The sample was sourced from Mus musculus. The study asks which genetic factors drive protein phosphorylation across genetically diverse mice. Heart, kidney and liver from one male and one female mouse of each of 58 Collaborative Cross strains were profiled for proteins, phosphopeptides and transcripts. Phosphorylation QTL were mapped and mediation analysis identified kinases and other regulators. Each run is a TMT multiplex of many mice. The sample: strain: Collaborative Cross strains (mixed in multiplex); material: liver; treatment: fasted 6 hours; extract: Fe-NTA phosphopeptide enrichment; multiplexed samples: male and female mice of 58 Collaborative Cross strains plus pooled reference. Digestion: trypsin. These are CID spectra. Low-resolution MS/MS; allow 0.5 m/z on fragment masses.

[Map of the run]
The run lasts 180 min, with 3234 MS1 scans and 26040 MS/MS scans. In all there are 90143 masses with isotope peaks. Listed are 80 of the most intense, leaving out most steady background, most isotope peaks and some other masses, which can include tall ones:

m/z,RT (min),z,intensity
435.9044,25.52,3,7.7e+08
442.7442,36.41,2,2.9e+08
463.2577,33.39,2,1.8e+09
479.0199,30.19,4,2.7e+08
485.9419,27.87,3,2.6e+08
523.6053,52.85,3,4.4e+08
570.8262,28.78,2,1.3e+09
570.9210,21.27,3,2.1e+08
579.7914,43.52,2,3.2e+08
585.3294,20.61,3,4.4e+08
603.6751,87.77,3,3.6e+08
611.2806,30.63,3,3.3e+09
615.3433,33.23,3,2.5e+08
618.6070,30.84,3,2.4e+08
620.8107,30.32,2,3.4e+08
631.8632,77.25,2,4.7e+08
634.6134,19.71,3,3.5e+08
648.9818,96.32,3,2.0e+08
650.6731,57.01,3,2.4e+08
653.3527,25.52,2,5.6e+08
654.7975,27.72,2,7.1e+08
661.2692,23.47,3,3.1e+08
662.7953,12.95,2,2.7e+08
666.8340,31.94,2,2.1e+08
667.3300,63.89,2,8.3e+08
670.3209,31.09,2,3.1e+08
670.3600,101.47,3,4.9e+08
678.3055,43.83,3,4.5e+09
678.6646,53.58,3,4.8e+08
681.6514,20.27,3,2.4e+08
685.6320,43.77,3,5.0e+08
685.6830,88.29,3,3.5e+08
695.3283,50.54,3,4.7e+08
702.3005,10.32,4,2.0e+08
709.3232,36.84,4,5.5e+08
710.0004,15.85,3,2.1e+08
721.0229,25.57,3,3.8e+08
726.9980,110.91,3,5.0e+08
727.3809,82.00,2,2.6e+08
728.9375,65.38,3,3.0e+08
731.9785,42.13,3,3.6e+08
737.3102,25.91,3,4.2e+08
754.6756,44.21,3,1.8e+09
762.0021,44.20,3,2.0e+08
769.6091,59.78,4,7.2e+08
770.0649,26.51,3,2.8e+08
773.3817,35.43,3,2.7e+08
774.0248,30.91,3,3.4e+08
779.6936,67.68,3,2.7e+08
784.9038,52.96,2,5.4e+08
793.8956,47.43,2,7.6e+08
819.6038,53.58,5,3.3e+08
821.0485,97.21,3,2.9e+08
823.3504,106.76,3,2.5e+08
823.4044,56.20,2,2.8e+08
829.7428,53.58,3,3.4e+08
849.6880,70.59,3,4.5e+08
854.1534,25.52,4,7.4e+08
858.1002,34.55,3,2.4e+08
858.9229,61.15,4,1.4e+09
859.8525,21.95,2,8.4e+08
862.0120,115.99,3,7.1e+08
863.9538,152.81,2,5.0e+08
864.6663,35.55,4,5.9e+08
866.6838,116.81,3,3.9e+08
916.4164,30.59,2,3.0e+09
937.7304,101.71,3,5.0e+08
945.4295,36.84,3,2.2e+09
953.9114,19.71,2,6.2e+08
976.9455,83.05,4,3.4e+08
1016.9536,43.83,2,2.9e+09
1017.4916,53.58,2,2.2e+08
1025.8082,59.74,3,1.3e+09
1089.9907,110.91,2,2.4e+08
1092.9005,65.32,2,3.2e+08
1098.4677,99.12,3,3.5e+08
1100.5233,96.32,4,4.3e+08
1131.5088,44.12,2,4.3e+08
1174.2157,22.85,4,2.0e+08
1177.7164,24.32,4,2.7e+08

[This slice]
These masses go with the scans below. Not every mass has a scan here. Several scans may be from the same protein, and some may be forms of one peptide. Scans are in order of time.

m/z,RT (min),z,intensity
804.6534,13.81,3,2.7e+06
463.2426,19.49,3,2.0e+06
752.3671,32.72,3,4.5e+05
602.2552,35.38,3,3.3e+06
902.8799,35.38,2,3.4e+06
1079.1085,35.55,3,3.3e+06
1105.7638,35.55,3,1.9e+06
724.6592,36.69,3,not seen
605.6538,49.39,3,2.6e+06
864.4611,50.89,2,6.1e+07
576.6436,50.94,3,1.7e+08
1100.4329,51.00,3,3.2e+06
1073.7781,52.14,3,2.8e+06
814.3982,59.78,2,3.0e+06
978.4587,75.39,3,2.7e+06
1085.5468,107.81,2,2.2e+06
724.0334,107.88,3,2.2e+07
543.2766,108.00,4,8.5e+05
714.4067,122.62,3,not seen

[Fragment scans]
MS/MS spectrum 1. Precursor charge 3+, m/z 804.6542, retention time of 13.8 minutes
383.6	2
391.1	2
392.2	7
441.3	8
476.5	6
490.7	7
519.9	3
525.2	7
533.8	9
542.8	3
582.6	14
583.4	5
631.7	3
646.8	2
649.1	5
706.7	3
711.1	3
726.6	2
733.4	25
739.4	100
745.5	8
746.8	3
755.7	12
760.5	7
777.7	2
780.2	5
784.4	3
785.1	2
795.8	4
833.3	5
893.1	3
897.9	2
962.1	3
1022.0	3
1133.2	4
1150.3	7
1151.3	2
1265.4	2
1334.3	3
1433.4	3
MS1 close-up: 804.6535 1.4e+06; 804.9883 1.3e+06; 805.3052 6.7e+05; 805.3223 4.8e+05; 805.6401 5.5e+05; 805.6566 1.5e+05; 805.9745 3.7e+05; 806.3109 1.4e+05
Labelled peaks: 391.1 y3, 519.9 y4, 649.1 y5, 893.1 y7, 1150.3 y9, 1265.4 y10, 490.7 b6^2, 631.7 b8^2, 760.5 b10^2, 1133.2 y9-NH3, 1334.3 y11-H3PO4, 1433.4 y12-H3PO4, 392.2 b5-H3PO4^2, 525.2 b7-H3PO4^2, 582.6 b8-H3PO4^2, 646.8 b9-H3PO4^2, 711.1 b10-H3PO4^2, 833.3 b12-H3PO4^2, 897.9 b13-H3PO4^2, 1151.3 y9 M+1
Call: [+229.1629]-NVRS[+79.9663]DVS[+79.9663]DQEEDEESER
Confidence in the match: 99%
Close rivals: none close

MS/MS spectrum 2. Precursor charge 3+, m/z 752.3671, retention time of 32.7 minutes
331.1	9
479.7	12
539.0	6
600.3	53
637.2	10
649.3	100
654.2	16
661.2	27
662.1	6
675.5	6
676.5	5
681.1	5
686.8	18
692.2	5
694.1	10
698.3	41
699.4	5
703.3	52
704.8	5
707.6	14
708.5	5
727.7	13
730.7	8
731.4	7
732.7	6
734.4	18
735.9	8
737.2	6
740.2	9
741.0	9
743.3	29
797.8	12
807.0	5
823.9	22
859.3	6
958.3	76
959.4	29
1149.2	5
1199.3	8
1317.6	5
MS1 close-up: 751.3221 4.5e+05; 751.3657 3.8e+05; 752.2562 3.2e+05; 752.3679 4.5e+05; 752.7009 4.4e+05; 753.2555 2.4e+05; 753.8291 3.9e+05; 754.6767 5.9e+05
Labelled peaks: 661.2 y4, 649.3 y9^2, 331.1 b1, 859.3 b6, 958.3 b7, 479.7 b7^2, 539.0 b3-H2O, 600.3 y9-H3PO4^2 or y8^2, 662.1 y4 M+1, 959.4 b7 M+1
Call: [+229.1629]-TPESTNVPS[+79.9663]DQEPTSK[+229.1629]
Confidence in the match: 80%
Close rivals: [+229.1629]-TPESTNVPSDQEPTS[+79.9663]K[+229.1629], 5%
The site of the modification is ambiguous.

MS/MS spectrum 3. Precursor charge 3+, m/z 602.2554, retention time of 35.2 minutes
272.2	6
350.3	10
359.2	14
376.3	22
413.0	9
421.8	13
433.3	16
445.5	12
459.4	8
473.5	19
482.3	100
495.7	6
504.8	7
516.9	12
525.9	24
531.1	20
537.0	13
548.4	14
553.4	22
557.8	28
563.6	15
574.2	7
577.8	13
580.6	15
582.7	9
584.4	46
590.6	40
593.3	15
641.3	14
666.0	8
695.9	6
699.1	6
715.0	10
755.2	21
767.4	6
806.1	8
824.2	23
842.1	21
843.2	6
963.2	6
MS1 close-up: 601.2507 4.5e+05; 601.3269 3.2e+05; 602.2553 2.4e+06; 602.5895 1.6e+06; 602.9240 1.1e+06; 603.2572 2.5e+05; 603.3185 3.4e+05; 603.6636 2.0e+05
Labelled peaks: 272.2 y2, 359.2 y3, 699.1 y6, 350.3 y6^2, 963.2 y8, 482.3 y8^2, 525.9 y9^2, 582.7 y10^2, 641.3 b3, 755.2 b4, 842.1 b5, 584.4 y5-H2O, 516.9 y9-H2O^2, 695.9 y12-H2O^2, 824.2 b5-H2O, 504.8 b7-H3PO4^2, 553.4 b8-H3PO4^2, 593.3 b8-H2O^2, 715.0 b10-H2O^2, 433.3 y8-H3PO4^2 or y7^2, 843.2 b5 M+1
Call: [+229.1629]-S[+79.9663]PFNSPS[+79.9663]PQDSPR
Confidence in the match: 90%
Close rivals: [+229.1629]-S[+79.9663]PFNS[+79.9663]PSPQDSPR, 5%
The site of the modification is ambiguous.

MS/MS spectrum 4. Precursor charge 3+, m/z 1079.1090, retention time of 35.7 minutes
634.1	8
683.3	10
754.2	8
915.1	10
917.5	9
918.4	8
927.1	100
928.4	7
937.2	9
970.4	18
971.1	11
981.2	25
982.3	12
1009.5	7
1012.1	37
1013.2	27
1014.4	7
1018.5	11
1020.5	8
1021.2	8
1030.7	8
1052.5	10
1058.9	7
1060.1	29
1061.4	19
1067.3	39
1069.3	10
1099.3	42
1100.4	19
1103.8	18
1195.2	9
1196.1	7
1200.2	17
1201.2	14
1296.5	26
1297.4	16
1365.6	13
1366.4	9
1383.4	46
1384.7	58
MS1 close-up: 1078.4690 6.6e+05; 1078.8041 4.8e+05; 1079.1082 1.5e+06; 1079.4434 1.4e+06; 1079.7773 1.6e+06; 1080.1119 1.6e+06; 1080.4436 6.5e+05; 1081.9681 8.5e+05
Labelled peaks: 634.1 y6, 915.1 y8, 1012.1 y9, 1099.3 y10, 1200.2 y11, 927.1 y17^2, 970.4 y18^2, 1021.2 y19^2, 981.2 b7, 1195.2 b9, 1296.5 b10, 1383.4 b11, 937.2 b16^2, 1018.5 b17^2, 1009.5 b17-H2O^2, 1069.3 b18^2 or y20-H2O^2, 982.3 b7 M+1, 1013.2 y9 M+1, 1100.4 y10 M+1, 1196.1 b9 M+1, 1201.2 y11 M+1, 1297.4 b10 M+1
Call: [+229.1629]-SGSM[+15.9949]EEDVDTSPGGDYYTSPNS[+79.9663]PTSSSR
Confidence in the match: 70%
Close rivals: none close

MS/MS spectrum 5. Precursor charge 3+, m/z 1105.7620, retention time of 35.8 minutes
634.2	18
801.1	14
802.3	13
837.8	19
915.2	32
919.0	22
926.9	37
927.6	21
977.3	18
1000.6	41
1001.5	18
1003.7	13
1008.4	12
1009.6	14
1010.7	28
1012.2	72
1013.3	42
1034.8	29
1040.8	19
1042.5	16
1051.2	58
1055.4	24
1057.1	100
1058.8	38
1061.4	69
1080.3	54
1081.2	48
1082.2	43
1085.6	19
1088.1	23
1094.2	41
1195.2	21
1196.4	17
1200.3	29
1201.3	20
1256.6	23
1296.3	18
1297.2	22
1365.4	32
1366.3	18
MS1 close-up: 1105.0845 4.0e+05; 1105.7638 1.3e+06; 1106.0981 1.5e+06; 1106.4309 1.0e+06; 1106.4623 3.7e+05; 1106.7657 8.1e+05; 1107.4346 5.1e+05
Labelled peaks: 634.2 y6, 801.1 y7, 915.2 y8, 1012.2 y9, 1200.3 y11, 926.9 y17^2, 1010.7 y18^2, 1080.3 b8, 1195.2 b9, 1296.3 b10, 837.8 b14^2, 977.3 b16^2, 1058.8 b17^2, 1365.4 b11-H3PO4, 1013.3 y9 M+1, 1196.4 b9 M+1, 1201.3 y11 M+1, 1366.3 b11-H3PO4 M+1
Call: [+229.1629]-SGSM[+15.9949]EEDVDTS[+79.9663]PGGDYYTSPNS[+79.9663]PTSSSR
Confidence in the match: 45%
Close rivals: [+229.1629]-SGS[+79.9663]M[+15.9949]EEDVDTSPGGDYYTSPNS[+79.9663]PTSSSR, 10%; [+229.1629]-S[+79.9663]GSM[+15.9949]EEDVDTSPGGDYYTSPNS[+79.9663]PTSSSR, 10%
The site of the modification is ambiguous.

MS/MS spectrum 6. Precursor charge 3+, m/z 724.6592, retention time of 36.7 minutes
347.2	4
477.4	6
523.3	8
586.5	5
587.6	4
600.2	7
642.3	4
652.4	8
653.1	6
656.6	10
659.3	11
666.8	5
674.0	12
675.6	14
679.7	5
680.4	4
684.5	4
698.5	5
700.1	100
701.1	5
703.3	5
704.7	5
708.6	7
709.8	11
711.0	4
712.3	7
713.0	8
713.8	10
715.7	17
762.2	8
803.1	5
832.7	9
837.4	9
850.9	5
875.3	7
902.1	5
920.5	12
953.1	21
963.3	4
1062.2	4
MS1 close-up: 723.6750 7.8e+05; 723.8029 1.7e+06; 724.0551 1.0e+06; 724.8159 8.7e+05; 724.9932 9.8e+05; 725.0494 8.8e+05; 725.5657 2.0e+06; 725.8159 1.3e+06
Labelled peaks: 656.6 b10^2, 803.1 b12^2, 762.2 y6-H3PO4, 837.4 b13-H3PO4^2, 659.3 a4
Call: [+229.1629]-TEVQGASC[+57.0215]HLEYS[+79.9663]PER
Confidence in the match: 75%
Close rivals: none close

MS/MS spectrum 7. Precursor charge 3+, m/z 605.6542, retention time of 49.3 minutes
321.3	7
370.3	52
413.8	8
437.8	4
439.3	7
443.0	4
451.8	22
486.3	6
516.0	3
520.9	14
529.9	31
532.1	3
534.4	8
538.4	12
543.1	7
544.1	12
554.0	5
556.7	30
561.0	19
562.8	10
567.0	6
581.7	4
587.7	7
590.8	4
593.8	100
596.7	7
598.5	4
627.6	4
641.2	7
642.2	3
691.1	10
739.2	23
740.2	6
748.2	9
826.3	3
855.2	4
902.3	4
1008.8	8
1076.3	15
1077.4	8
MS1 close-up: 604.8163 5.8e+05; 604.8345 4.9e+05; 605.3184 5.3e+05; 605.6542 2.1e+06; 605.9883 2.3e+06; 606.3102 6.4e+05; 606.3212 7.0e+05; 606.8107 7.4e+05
Labelled peaks: 543.1 y2, 739.2 y4, 370.3 y4^2, 826.3 y5, 413.8 y5^2, 562.8 y9^2, 691.1 b4, 748.2 b5, 902.3 b7, 451.8 b7^2, 1076.3 b9, 538.4 b9^2, 544.1 y3-H3PO4, 641.2 y4-H3PO4, 529.9 b9-H2O^2, 627.6 b11-H2O^2, 740.2 y4 M+1, 1077.4 b9 M+1
Call: [+229.1629]-AVYQGPGSSPVK[+229.1629]S[+79.9663]
Confidence in the match: 80%
Close rivals: [+229.1629]-AVYQGPGSS[+79.9663]PVK[+229.1629]S, 15%
The site of the modification is ambiguous.

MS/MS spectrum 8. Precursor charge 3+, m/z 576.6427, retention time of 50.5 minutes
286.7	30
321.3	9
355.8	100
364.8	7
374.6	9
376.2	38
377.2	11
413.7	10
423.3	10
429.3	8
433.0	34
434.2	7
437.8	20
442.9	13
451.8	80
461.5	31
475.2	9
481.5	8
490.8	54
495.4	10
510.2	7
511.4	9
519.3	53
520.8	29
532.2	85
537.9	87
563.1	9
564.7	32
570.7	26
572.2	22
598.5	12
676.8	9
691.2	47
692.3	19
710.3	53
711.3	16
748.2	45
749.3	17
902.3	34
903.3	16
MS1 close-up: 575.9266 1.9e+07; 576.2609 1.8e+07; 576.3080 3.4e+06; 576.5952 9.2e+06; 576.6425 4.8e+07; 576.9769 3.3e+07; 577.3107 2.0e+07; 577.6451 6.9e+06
Labelled peaks: 376.2 y1, 475.2 y2, 572.2 y3, 286.7 y3^2, 413.7 y5^2, 490.8 y7^2, 519.3 y8^2, 563.1 b3, 691.2 b4, 748.2 b5, 423.3 b6^2, 902.3 b7, 451.8 b7^2, 495.4 b8^2, 676.8 b11^2, 321.3 y4-H3PO4^2, 364.8 y5-H3PO4^2, 510.2 y8-H2O^2, 570.7 precursor-H2O^3, 377.2 y1 M+1, 692.3 b4 M+1, 749.3 b5 M+1, 903.3 b7 M+1
Call: [+229.1629]-AVYQGPGSS[+79.9663]PVK[+229.1629]
Confidence in the match: 95%
Close rivals: none close

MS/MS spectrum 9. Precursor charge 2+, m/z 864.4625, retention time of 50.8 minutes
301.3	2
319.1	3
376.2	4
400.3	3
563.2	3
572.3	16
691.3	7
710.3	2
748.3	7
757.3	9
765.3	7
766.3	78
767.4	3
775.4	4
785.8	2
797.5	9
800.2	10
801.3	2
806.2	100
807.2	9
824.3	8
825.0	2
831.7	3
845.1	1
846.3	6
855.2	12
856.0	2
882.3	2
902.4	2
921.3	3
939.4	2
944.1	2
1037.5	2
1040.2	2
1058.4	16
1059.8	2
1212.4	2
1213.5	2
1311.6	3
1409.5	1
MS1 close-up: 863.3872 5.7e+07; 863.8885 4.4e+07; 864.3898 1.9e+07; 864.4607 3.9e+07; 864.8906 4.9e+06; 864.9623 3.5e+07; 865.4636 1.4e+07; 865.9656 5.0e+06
The same neutral mass as scan 8, in a different charge state and at about the same time. The peaks in common include that scan's b3, b4, b5, b7, y1 and y3.
Labelled peaks: 376.2 y1, 572.3 y3, 1037.5 y8, 400.3 b2, 563.2 b3, 691.3 b4, 748.3 b5, 902.4 b7, 882.3 y7-H3PO4, 939.4 y8-H3PO4, 1311.6 y10-NH3, 1058.4 b9-H3PO4, 855.2 precursor-H2O^2
Call: [+229.1629]-AVYQGPGSS[+79.9663]PVK[+229.1629]
Confidence in the match: 85%
Close rivals: [+229.1629]-AVYQGPGS[+79.9663]SPVK[+229.1629], 15%
The site of the modification is ambiguous.

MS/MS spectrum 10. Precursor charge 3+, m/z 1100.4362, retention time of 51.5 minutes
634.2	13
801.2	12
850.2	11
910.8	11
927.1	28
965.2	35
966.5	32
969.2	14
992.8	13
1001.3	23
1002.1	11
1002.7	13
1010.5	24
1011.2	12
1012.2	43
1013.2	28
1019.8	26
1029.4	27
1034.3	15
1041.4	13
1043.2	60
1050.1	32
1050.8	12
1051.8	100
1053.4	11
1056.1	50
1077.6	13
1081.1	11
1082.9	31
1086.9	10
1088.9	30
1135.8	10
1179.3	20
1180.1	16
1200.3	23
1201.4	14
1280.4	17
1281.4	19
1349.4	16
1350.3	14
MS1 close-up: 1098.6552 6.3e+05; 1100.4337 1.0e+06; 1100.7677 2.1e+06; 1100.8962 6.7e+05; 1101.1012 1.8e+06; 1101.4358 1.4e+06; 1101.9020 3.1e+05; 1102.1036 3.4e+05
Labelled peaks: 634.2 y6, 801.2 y7, 1012.2 y9, 1200.3 y11, 927.1 y17^2, 1010.5 y18^2, 850.2 b6, 965.2 b7, 1179.3 b9, 1280.4 b10, 969.2 b16^2, 1050.1 b17^2, 1349.4 b11-H3PO4, 1041.4 b17-H2O^2, 1001.3 y10-H3PO4 or b17-H3PO4^2, 1051.8 b18-H3PO4^2 or y19-H2O^2, 1013.2 y9 M+1, 1180.1 b9 M+1, 1201.4 y11 M+1, 1350.3 b11-H3PO4 M+1
Call: [+229.1629]-SGSMEEDVDTS[+79.9663]PGGDYYTSPNS[+79.9663]PTSSSR
Confidence in the match: 55%
Close rivals: none close

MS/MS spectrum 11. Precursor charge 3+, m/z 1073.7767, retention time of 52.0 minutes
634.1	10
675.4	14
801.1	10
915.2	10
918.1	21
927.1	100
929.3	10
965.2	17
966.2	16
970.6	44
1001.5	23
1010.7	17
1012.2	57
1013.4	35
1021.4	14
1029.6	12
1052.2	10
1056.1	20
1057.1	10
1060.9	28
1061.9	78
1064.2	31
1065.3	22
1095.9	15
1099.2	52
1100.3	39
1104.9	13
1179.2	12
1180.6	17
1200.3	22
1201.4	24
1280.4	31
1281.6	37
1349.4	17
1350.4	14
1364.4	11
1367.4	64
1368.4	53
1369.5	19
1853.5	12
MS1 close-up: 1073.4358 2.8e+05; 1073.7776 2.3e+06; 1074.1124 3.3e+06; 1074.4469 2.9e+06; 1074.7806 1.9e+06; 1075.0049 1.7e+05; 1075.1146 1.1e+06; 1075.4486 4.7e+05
Labelled peaks: 634.1 y6, 801.1 y7, 915.2 y8, 1012.2 y9, 1099.2 y10, 1200.3 y11, 927.1 y17^2, 970.6 y18^2, 1021.4 y19^2, 965.2 b7, 1064.2 b8, 1179.2 b9, 1280.4 b10, 1367.4 b11, 929.3 b16^2, 1010.7 b17^2, 1060.9 b18^2, 1104.9 b19^2, 1029.6 y20-H3PO4^2, 1349.4 b11-H2O, 1001.5 b17-H2O^2, 918.1 y17-NH3^2 or y17-H2O^2, 1013.4 y9 M+1, 1065.3 b8 M+1, 1100.3 y10 M+1, 1350.4 b11-H2O M+1, 1368.4 b11 M+1
Call: [+229.1629]-SGSMEEDVDTSPGGDYYTSPNS[+79.9663]PTSSSR
Confidence in the match: 75%
Close rivals: none close

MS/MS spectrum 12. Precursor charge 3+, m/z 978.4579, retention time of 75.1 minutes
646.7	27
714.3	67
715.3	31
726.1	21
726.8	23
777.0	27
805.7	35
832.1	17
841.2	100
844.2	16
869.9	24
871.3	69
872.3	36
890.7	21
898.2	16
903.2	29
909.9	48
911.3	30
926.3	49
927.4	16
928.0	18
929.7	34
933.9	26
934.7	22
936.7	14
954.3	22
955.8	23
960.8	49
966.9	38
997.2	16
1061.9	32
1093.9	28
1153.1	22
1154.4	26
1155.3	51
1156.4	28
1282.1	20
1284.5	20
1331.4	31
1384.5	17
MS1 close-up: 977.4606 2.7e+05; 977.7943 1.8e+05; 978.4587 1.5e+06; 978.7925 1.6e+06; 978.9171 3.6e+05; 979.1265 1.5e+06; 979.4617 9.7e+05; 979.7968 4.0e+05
Labelled peaks: 871.3 y7, 890.7 y16^2, 1061.9 y19^2, 714.3 b4, 926.3 b6, 1154.4 b8, 777.0 b11^2, 805.7 b12^2, 869.9 b14^2, 1155.3 y11-H3PO4, 1384.5 y14-H3PO4, 1331.4 b23-H3PO4^2, 841.2 b13^2 or y16-H3PO4^2, 715.3 b4 M+1, 872.3 y7 M+1, 927.4 b6 M+1, 1156.4 y11-H3PO4 M+1
Call: [+42.0106]-SNLK[+229.1629]PDVEHC[+57.0215]TGAGTGS[+79.9663]PLEEEVR
Confidence in the match: 85%
Close rivals: [+42.0106]-SNLK[+229.1629]PDVEHC[+57.0215]TGAGT[+79.9663]GSPLEEEVR, 5%
The site of the modification is ambiguous.

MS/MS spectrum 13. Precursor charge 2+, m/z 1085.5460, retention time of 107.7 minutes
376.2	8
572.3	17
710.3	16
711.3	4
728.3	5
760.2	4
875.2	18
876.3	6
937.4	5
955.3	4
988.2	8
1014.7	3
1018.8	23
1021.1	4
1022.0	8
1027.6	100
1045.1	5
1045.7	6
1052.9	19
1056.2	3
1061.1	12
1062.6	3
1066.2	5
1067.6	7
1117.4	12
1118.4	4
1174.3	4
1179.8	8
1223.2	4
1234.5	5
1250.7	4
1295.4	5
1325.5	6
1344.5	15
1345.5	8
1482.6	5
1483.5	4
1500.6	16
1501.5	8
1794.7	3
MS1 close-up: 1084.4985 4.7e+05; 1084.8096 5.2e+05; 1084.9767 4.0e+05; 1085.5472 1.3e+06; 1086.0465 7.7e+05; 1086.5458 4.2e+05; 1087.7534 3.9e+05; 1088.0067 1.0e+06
Labelled peaks: 376.2 y1, 572.3 y3, 1295.4 y10, 760.2 b4, 875.2 b5, 988.2 b6, 1117.4 b7, 1174.3 b8, 1344.5 b10, 1794.7 b14, 728.3 y5-H3PO4, 955.3 y8-H3PO4, 1500.6 b12-H3PO4, 876.3 b5 M+1, 1118.4 b7 M+1, 1345.5 b10 M+1, 1501.5 b12-H3PO4 M+1
Call: [+229.1629]-NWTEDIEGGISS[+79.9663]PVK[+229.1629]
Confidence in the match: 90%
Close rivals: [+229.1629]-NWTEDIEGGIS[+79.9663]SPVK[+229.1629], 5%
The site of the modification is ambiguous.

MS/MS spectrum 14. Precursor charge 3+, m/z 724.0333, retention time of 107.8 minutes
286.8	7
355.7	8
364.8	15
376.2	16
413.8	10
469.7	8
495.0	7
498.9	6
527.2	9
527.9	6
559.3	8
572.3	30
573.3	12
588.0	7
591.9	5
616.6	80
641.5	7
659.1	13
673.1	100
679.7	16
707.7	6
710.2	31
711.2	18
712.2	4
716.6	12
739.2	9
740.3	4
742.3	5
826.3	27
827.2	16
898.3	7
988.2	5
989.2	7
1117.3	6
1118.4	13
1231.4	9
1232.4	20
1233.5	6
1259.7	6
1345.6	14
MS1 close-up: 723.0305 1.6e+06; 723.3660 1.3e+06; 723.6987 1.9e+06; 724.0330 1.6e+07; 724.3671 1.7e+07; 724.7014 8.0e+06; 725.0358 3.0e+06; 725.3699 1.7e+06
Same neutral mass as scan 13, in a different charge state and at about the same time. Shared peaks include that scan's b6, b7, y1 and y3.
Labelled peaks: 376.2 y1, 572.3 y3, 286.8 y3^2, 739.2 y4, 826.3 y5, 413.8 y5^2, 498.9 y7^2, 527.2 y8^2, 591.9 y9^2, 988.2 b6, 1117.3 b7, 559.3 b7^2, 588.0 b8^2, 1231.4 b9, 616.6 b9^2, 673.1 b10^2, 716.6 b11^2, 364.8 y5-H3PO4^2, 742.3 b4-H2O, 573.3 y3 M+1, 740.3 y4 M+1, 827.2 y5 M+1
Call: [+229.1629]-NWTEDIEGGISS[+79.9663]PVK[+229.1629]
Confidence in the match: 90%
Close rivals: [+229.1629]-NWTEDIEGGIS[+79.9663]SPVK[+229.1629], 5%
The site of the modification is ambiguous.

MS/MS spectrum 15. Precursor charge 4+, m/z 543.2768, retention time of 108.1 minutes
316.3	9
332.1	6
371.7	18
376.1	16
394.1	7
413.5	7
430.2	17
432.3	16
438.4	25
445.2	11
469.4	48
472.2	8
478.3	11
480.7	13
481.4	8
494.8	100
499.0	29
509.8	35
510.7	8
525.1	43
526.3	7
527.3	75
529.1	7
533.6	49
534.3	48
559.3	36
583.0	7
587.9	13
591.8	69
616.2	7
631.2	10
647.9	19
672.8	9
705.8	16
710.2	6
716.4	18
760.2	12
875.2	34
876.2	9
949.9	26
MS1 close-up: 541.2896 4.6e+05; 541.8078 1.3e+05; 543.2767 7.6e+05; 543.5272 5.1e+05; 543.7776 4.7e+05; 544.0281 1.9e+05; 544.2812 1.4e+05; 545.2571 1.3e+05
Same neutral mass as scan 14, in a different charge state and at about the same time. Shared peaks include scan 14's b9^2, b10^2, b11^2, y1, y5^2, y7^2, y8^2 and y9^2.
Labelled peaks: 376.1 y1, 413.5 y5^2, 499.0 y7^2, 527.3 y8^2, 591.8 y9^2, 705.8 y11^2, 631.2 b3, 760.2 b4, 875.2 b5, 494.8 b6^2, 559.3 b7^2, 587.9 b8^2, 616.2 b9^2, 672.8 b10^2, 716.4 b11^2, 478.3 y8-H3PO4^2, 876.2 b5 M+1
Call: [+229.1629]-NWTEDIEGGISS[+79.9663]PVK[+229.1629]
Confidence in the match: 95%
Close rivals: none close

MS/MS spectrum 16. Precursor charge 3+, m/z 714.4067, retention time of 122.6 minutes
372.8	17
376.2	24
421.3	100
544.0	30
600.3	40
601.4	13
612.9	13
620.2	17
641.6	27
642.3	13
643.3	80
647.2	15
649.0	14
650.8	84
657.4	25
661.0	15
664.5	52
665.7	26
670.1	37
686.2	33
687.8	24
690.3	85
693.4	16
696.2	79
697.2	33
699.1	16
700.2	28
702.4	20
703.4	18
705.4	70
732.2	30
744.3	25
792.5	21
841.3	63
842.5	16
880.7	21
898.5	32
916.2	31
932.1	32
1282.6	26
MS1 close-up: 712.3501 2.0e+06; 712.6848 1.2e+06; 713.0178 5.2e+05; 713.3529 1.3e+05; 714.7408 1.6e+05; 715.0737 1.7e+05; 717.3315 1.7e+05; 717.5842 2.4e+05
Labelled peaks: 376.2 y1, 647.2 y4, 744.3 y5, 372.8 y5^2, 841.3 y6, 421.3 y6^2, 544.0 b8^2, 600.3 b9^2, 650.8 b10^2, 686.2 b4-H2O, 1282.6 b10-H2O, 690.3 b11-H2O^2, 699.1 b12-H3PO4^2 or b11^2, 842.5 y6 M+1
Call: [+229.1629]-IS[+79.9663]PPPSVVLTPPPSSK[+229.1629]
Confidence in the match: 65%
Close rivals: [+229.1629]-ISPPPS[+79.9663]VVLTPPPSSK[+229.1629], 25%
The site of the modification is ambiguous.

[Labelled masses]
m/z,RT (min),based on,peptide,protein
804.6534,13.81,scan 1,[+229.1629]-NVRS[+79.9663]DVS[+79.9663]DQEEDEESER,Pcm1
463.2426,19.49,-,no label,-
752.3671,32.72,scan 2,[+229.1629]-TPESTNVPS[+79.9663]DQEPTSK[+229.1629] (site uncertain),Pcm1
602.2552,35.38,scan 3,[+229.1629]-S[+79.9663]PFNSPS[+79.9663]PQDSPR (site uncertain),Nfic
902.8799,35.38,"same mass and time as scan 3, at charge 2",[+229.1629]-S[+79.9663]PFNSPS[+79.9663]PQDSPR (site uncertain),Nfic
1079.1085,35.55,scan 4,[+229.1629]-SGSM[+15.9949]EEDVDTSPGGDYYTSPNS[+79.9663]PTSSSR (uncertain),"Nfic, if the peptide is right"
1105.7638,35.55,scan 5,[+229.1629]-SGSM[+15.9949]EEDVDTS[+79.9663]PGGDYYTSPNS[+79.9663]PTSSSR (only a guess),"Nfic, if the peptide is right"
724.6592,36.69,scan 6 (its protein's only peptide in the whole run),[+229.1629]-TEVQGASC[+57.0215]HLEYS[+79.9663]PER (uncertain),"Rorc, if the peptide is right (rests on one peptide)"
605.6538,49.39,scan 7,[+229.1629]-AVYQGPGSSPVK[+229.1629]S[+79.9663] (site uncertain),Comt
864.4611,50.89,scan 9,[+229.1629]-AVYQGPGSS[+79.9663]PVK[+229.1629] (site uncertain),Comt
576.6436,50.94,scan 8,[+229.1629]-AVYQGPGSS[+79.9663]PVK[+229.1629],Comt
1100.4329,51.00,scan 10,[+229.1629]-SGSMEEDVDTS[+79.9663]PGGDYYTSPNS[+79.9663]PTSSSR (uncertain),"Nfic, if the peptide is right"
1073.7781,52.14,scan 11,[+229.1629]-SGSMEEDVDTSPGGDYYTSPNS[+79.9663]PTSSSR (uncertain),"Nfic, if the peptide is right"
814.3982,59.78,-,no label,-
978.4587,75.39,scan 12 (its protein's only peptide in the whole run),[+42.0106]-SNLK[+229.1629]PDVEHC[+57.0215]TGAGTGS[+79.9663]PLEEEVR (site uncertain),Rbpms2 (rests on one peptide)
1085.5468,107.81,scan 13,[+229.1629]-NWTEDIEGGISS[+79.9663]PVK[+229.1629] (site uncertain),Nfic
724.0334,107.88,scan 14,[+229.1629]-NWTEDIEGGISS[+79.9663]PVK[+229.1629] (site uncertain),Nfic
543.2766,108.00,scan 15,[+229.1629]-NWTEDIEGGISS[+79.9663]PVK[+229.1629],Nfic
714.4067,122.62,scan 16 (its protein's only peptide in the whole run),[+229.1629]-IS[+79.9663]PPPSVVLTPPPSSK[+229.1629] (site uncertain),Ccne1 (rests on one peptide)

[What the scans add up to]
- Scans 1 and 2: 2 peptides of Pericentriolar material 1 protein (Pcm1, Q9R0L6). These scans cover residues 1763-1779 and 1847-1862 of its 2025 residues.
- Scans 3, 13, 14 and 15: 2 peptides of Nuclear factor 1 C-type (Nfic, P70255). These scans cover residues 312-326 and 333-345 of its 439 residues. Scans 4, 5, 10 and 11 may belong here too.
- Scans 7, 8 and 9: 2 peptides of Catechol O-methyltransferase (Comt, O88587). These scans cover residues 253-265 of its 265 residues.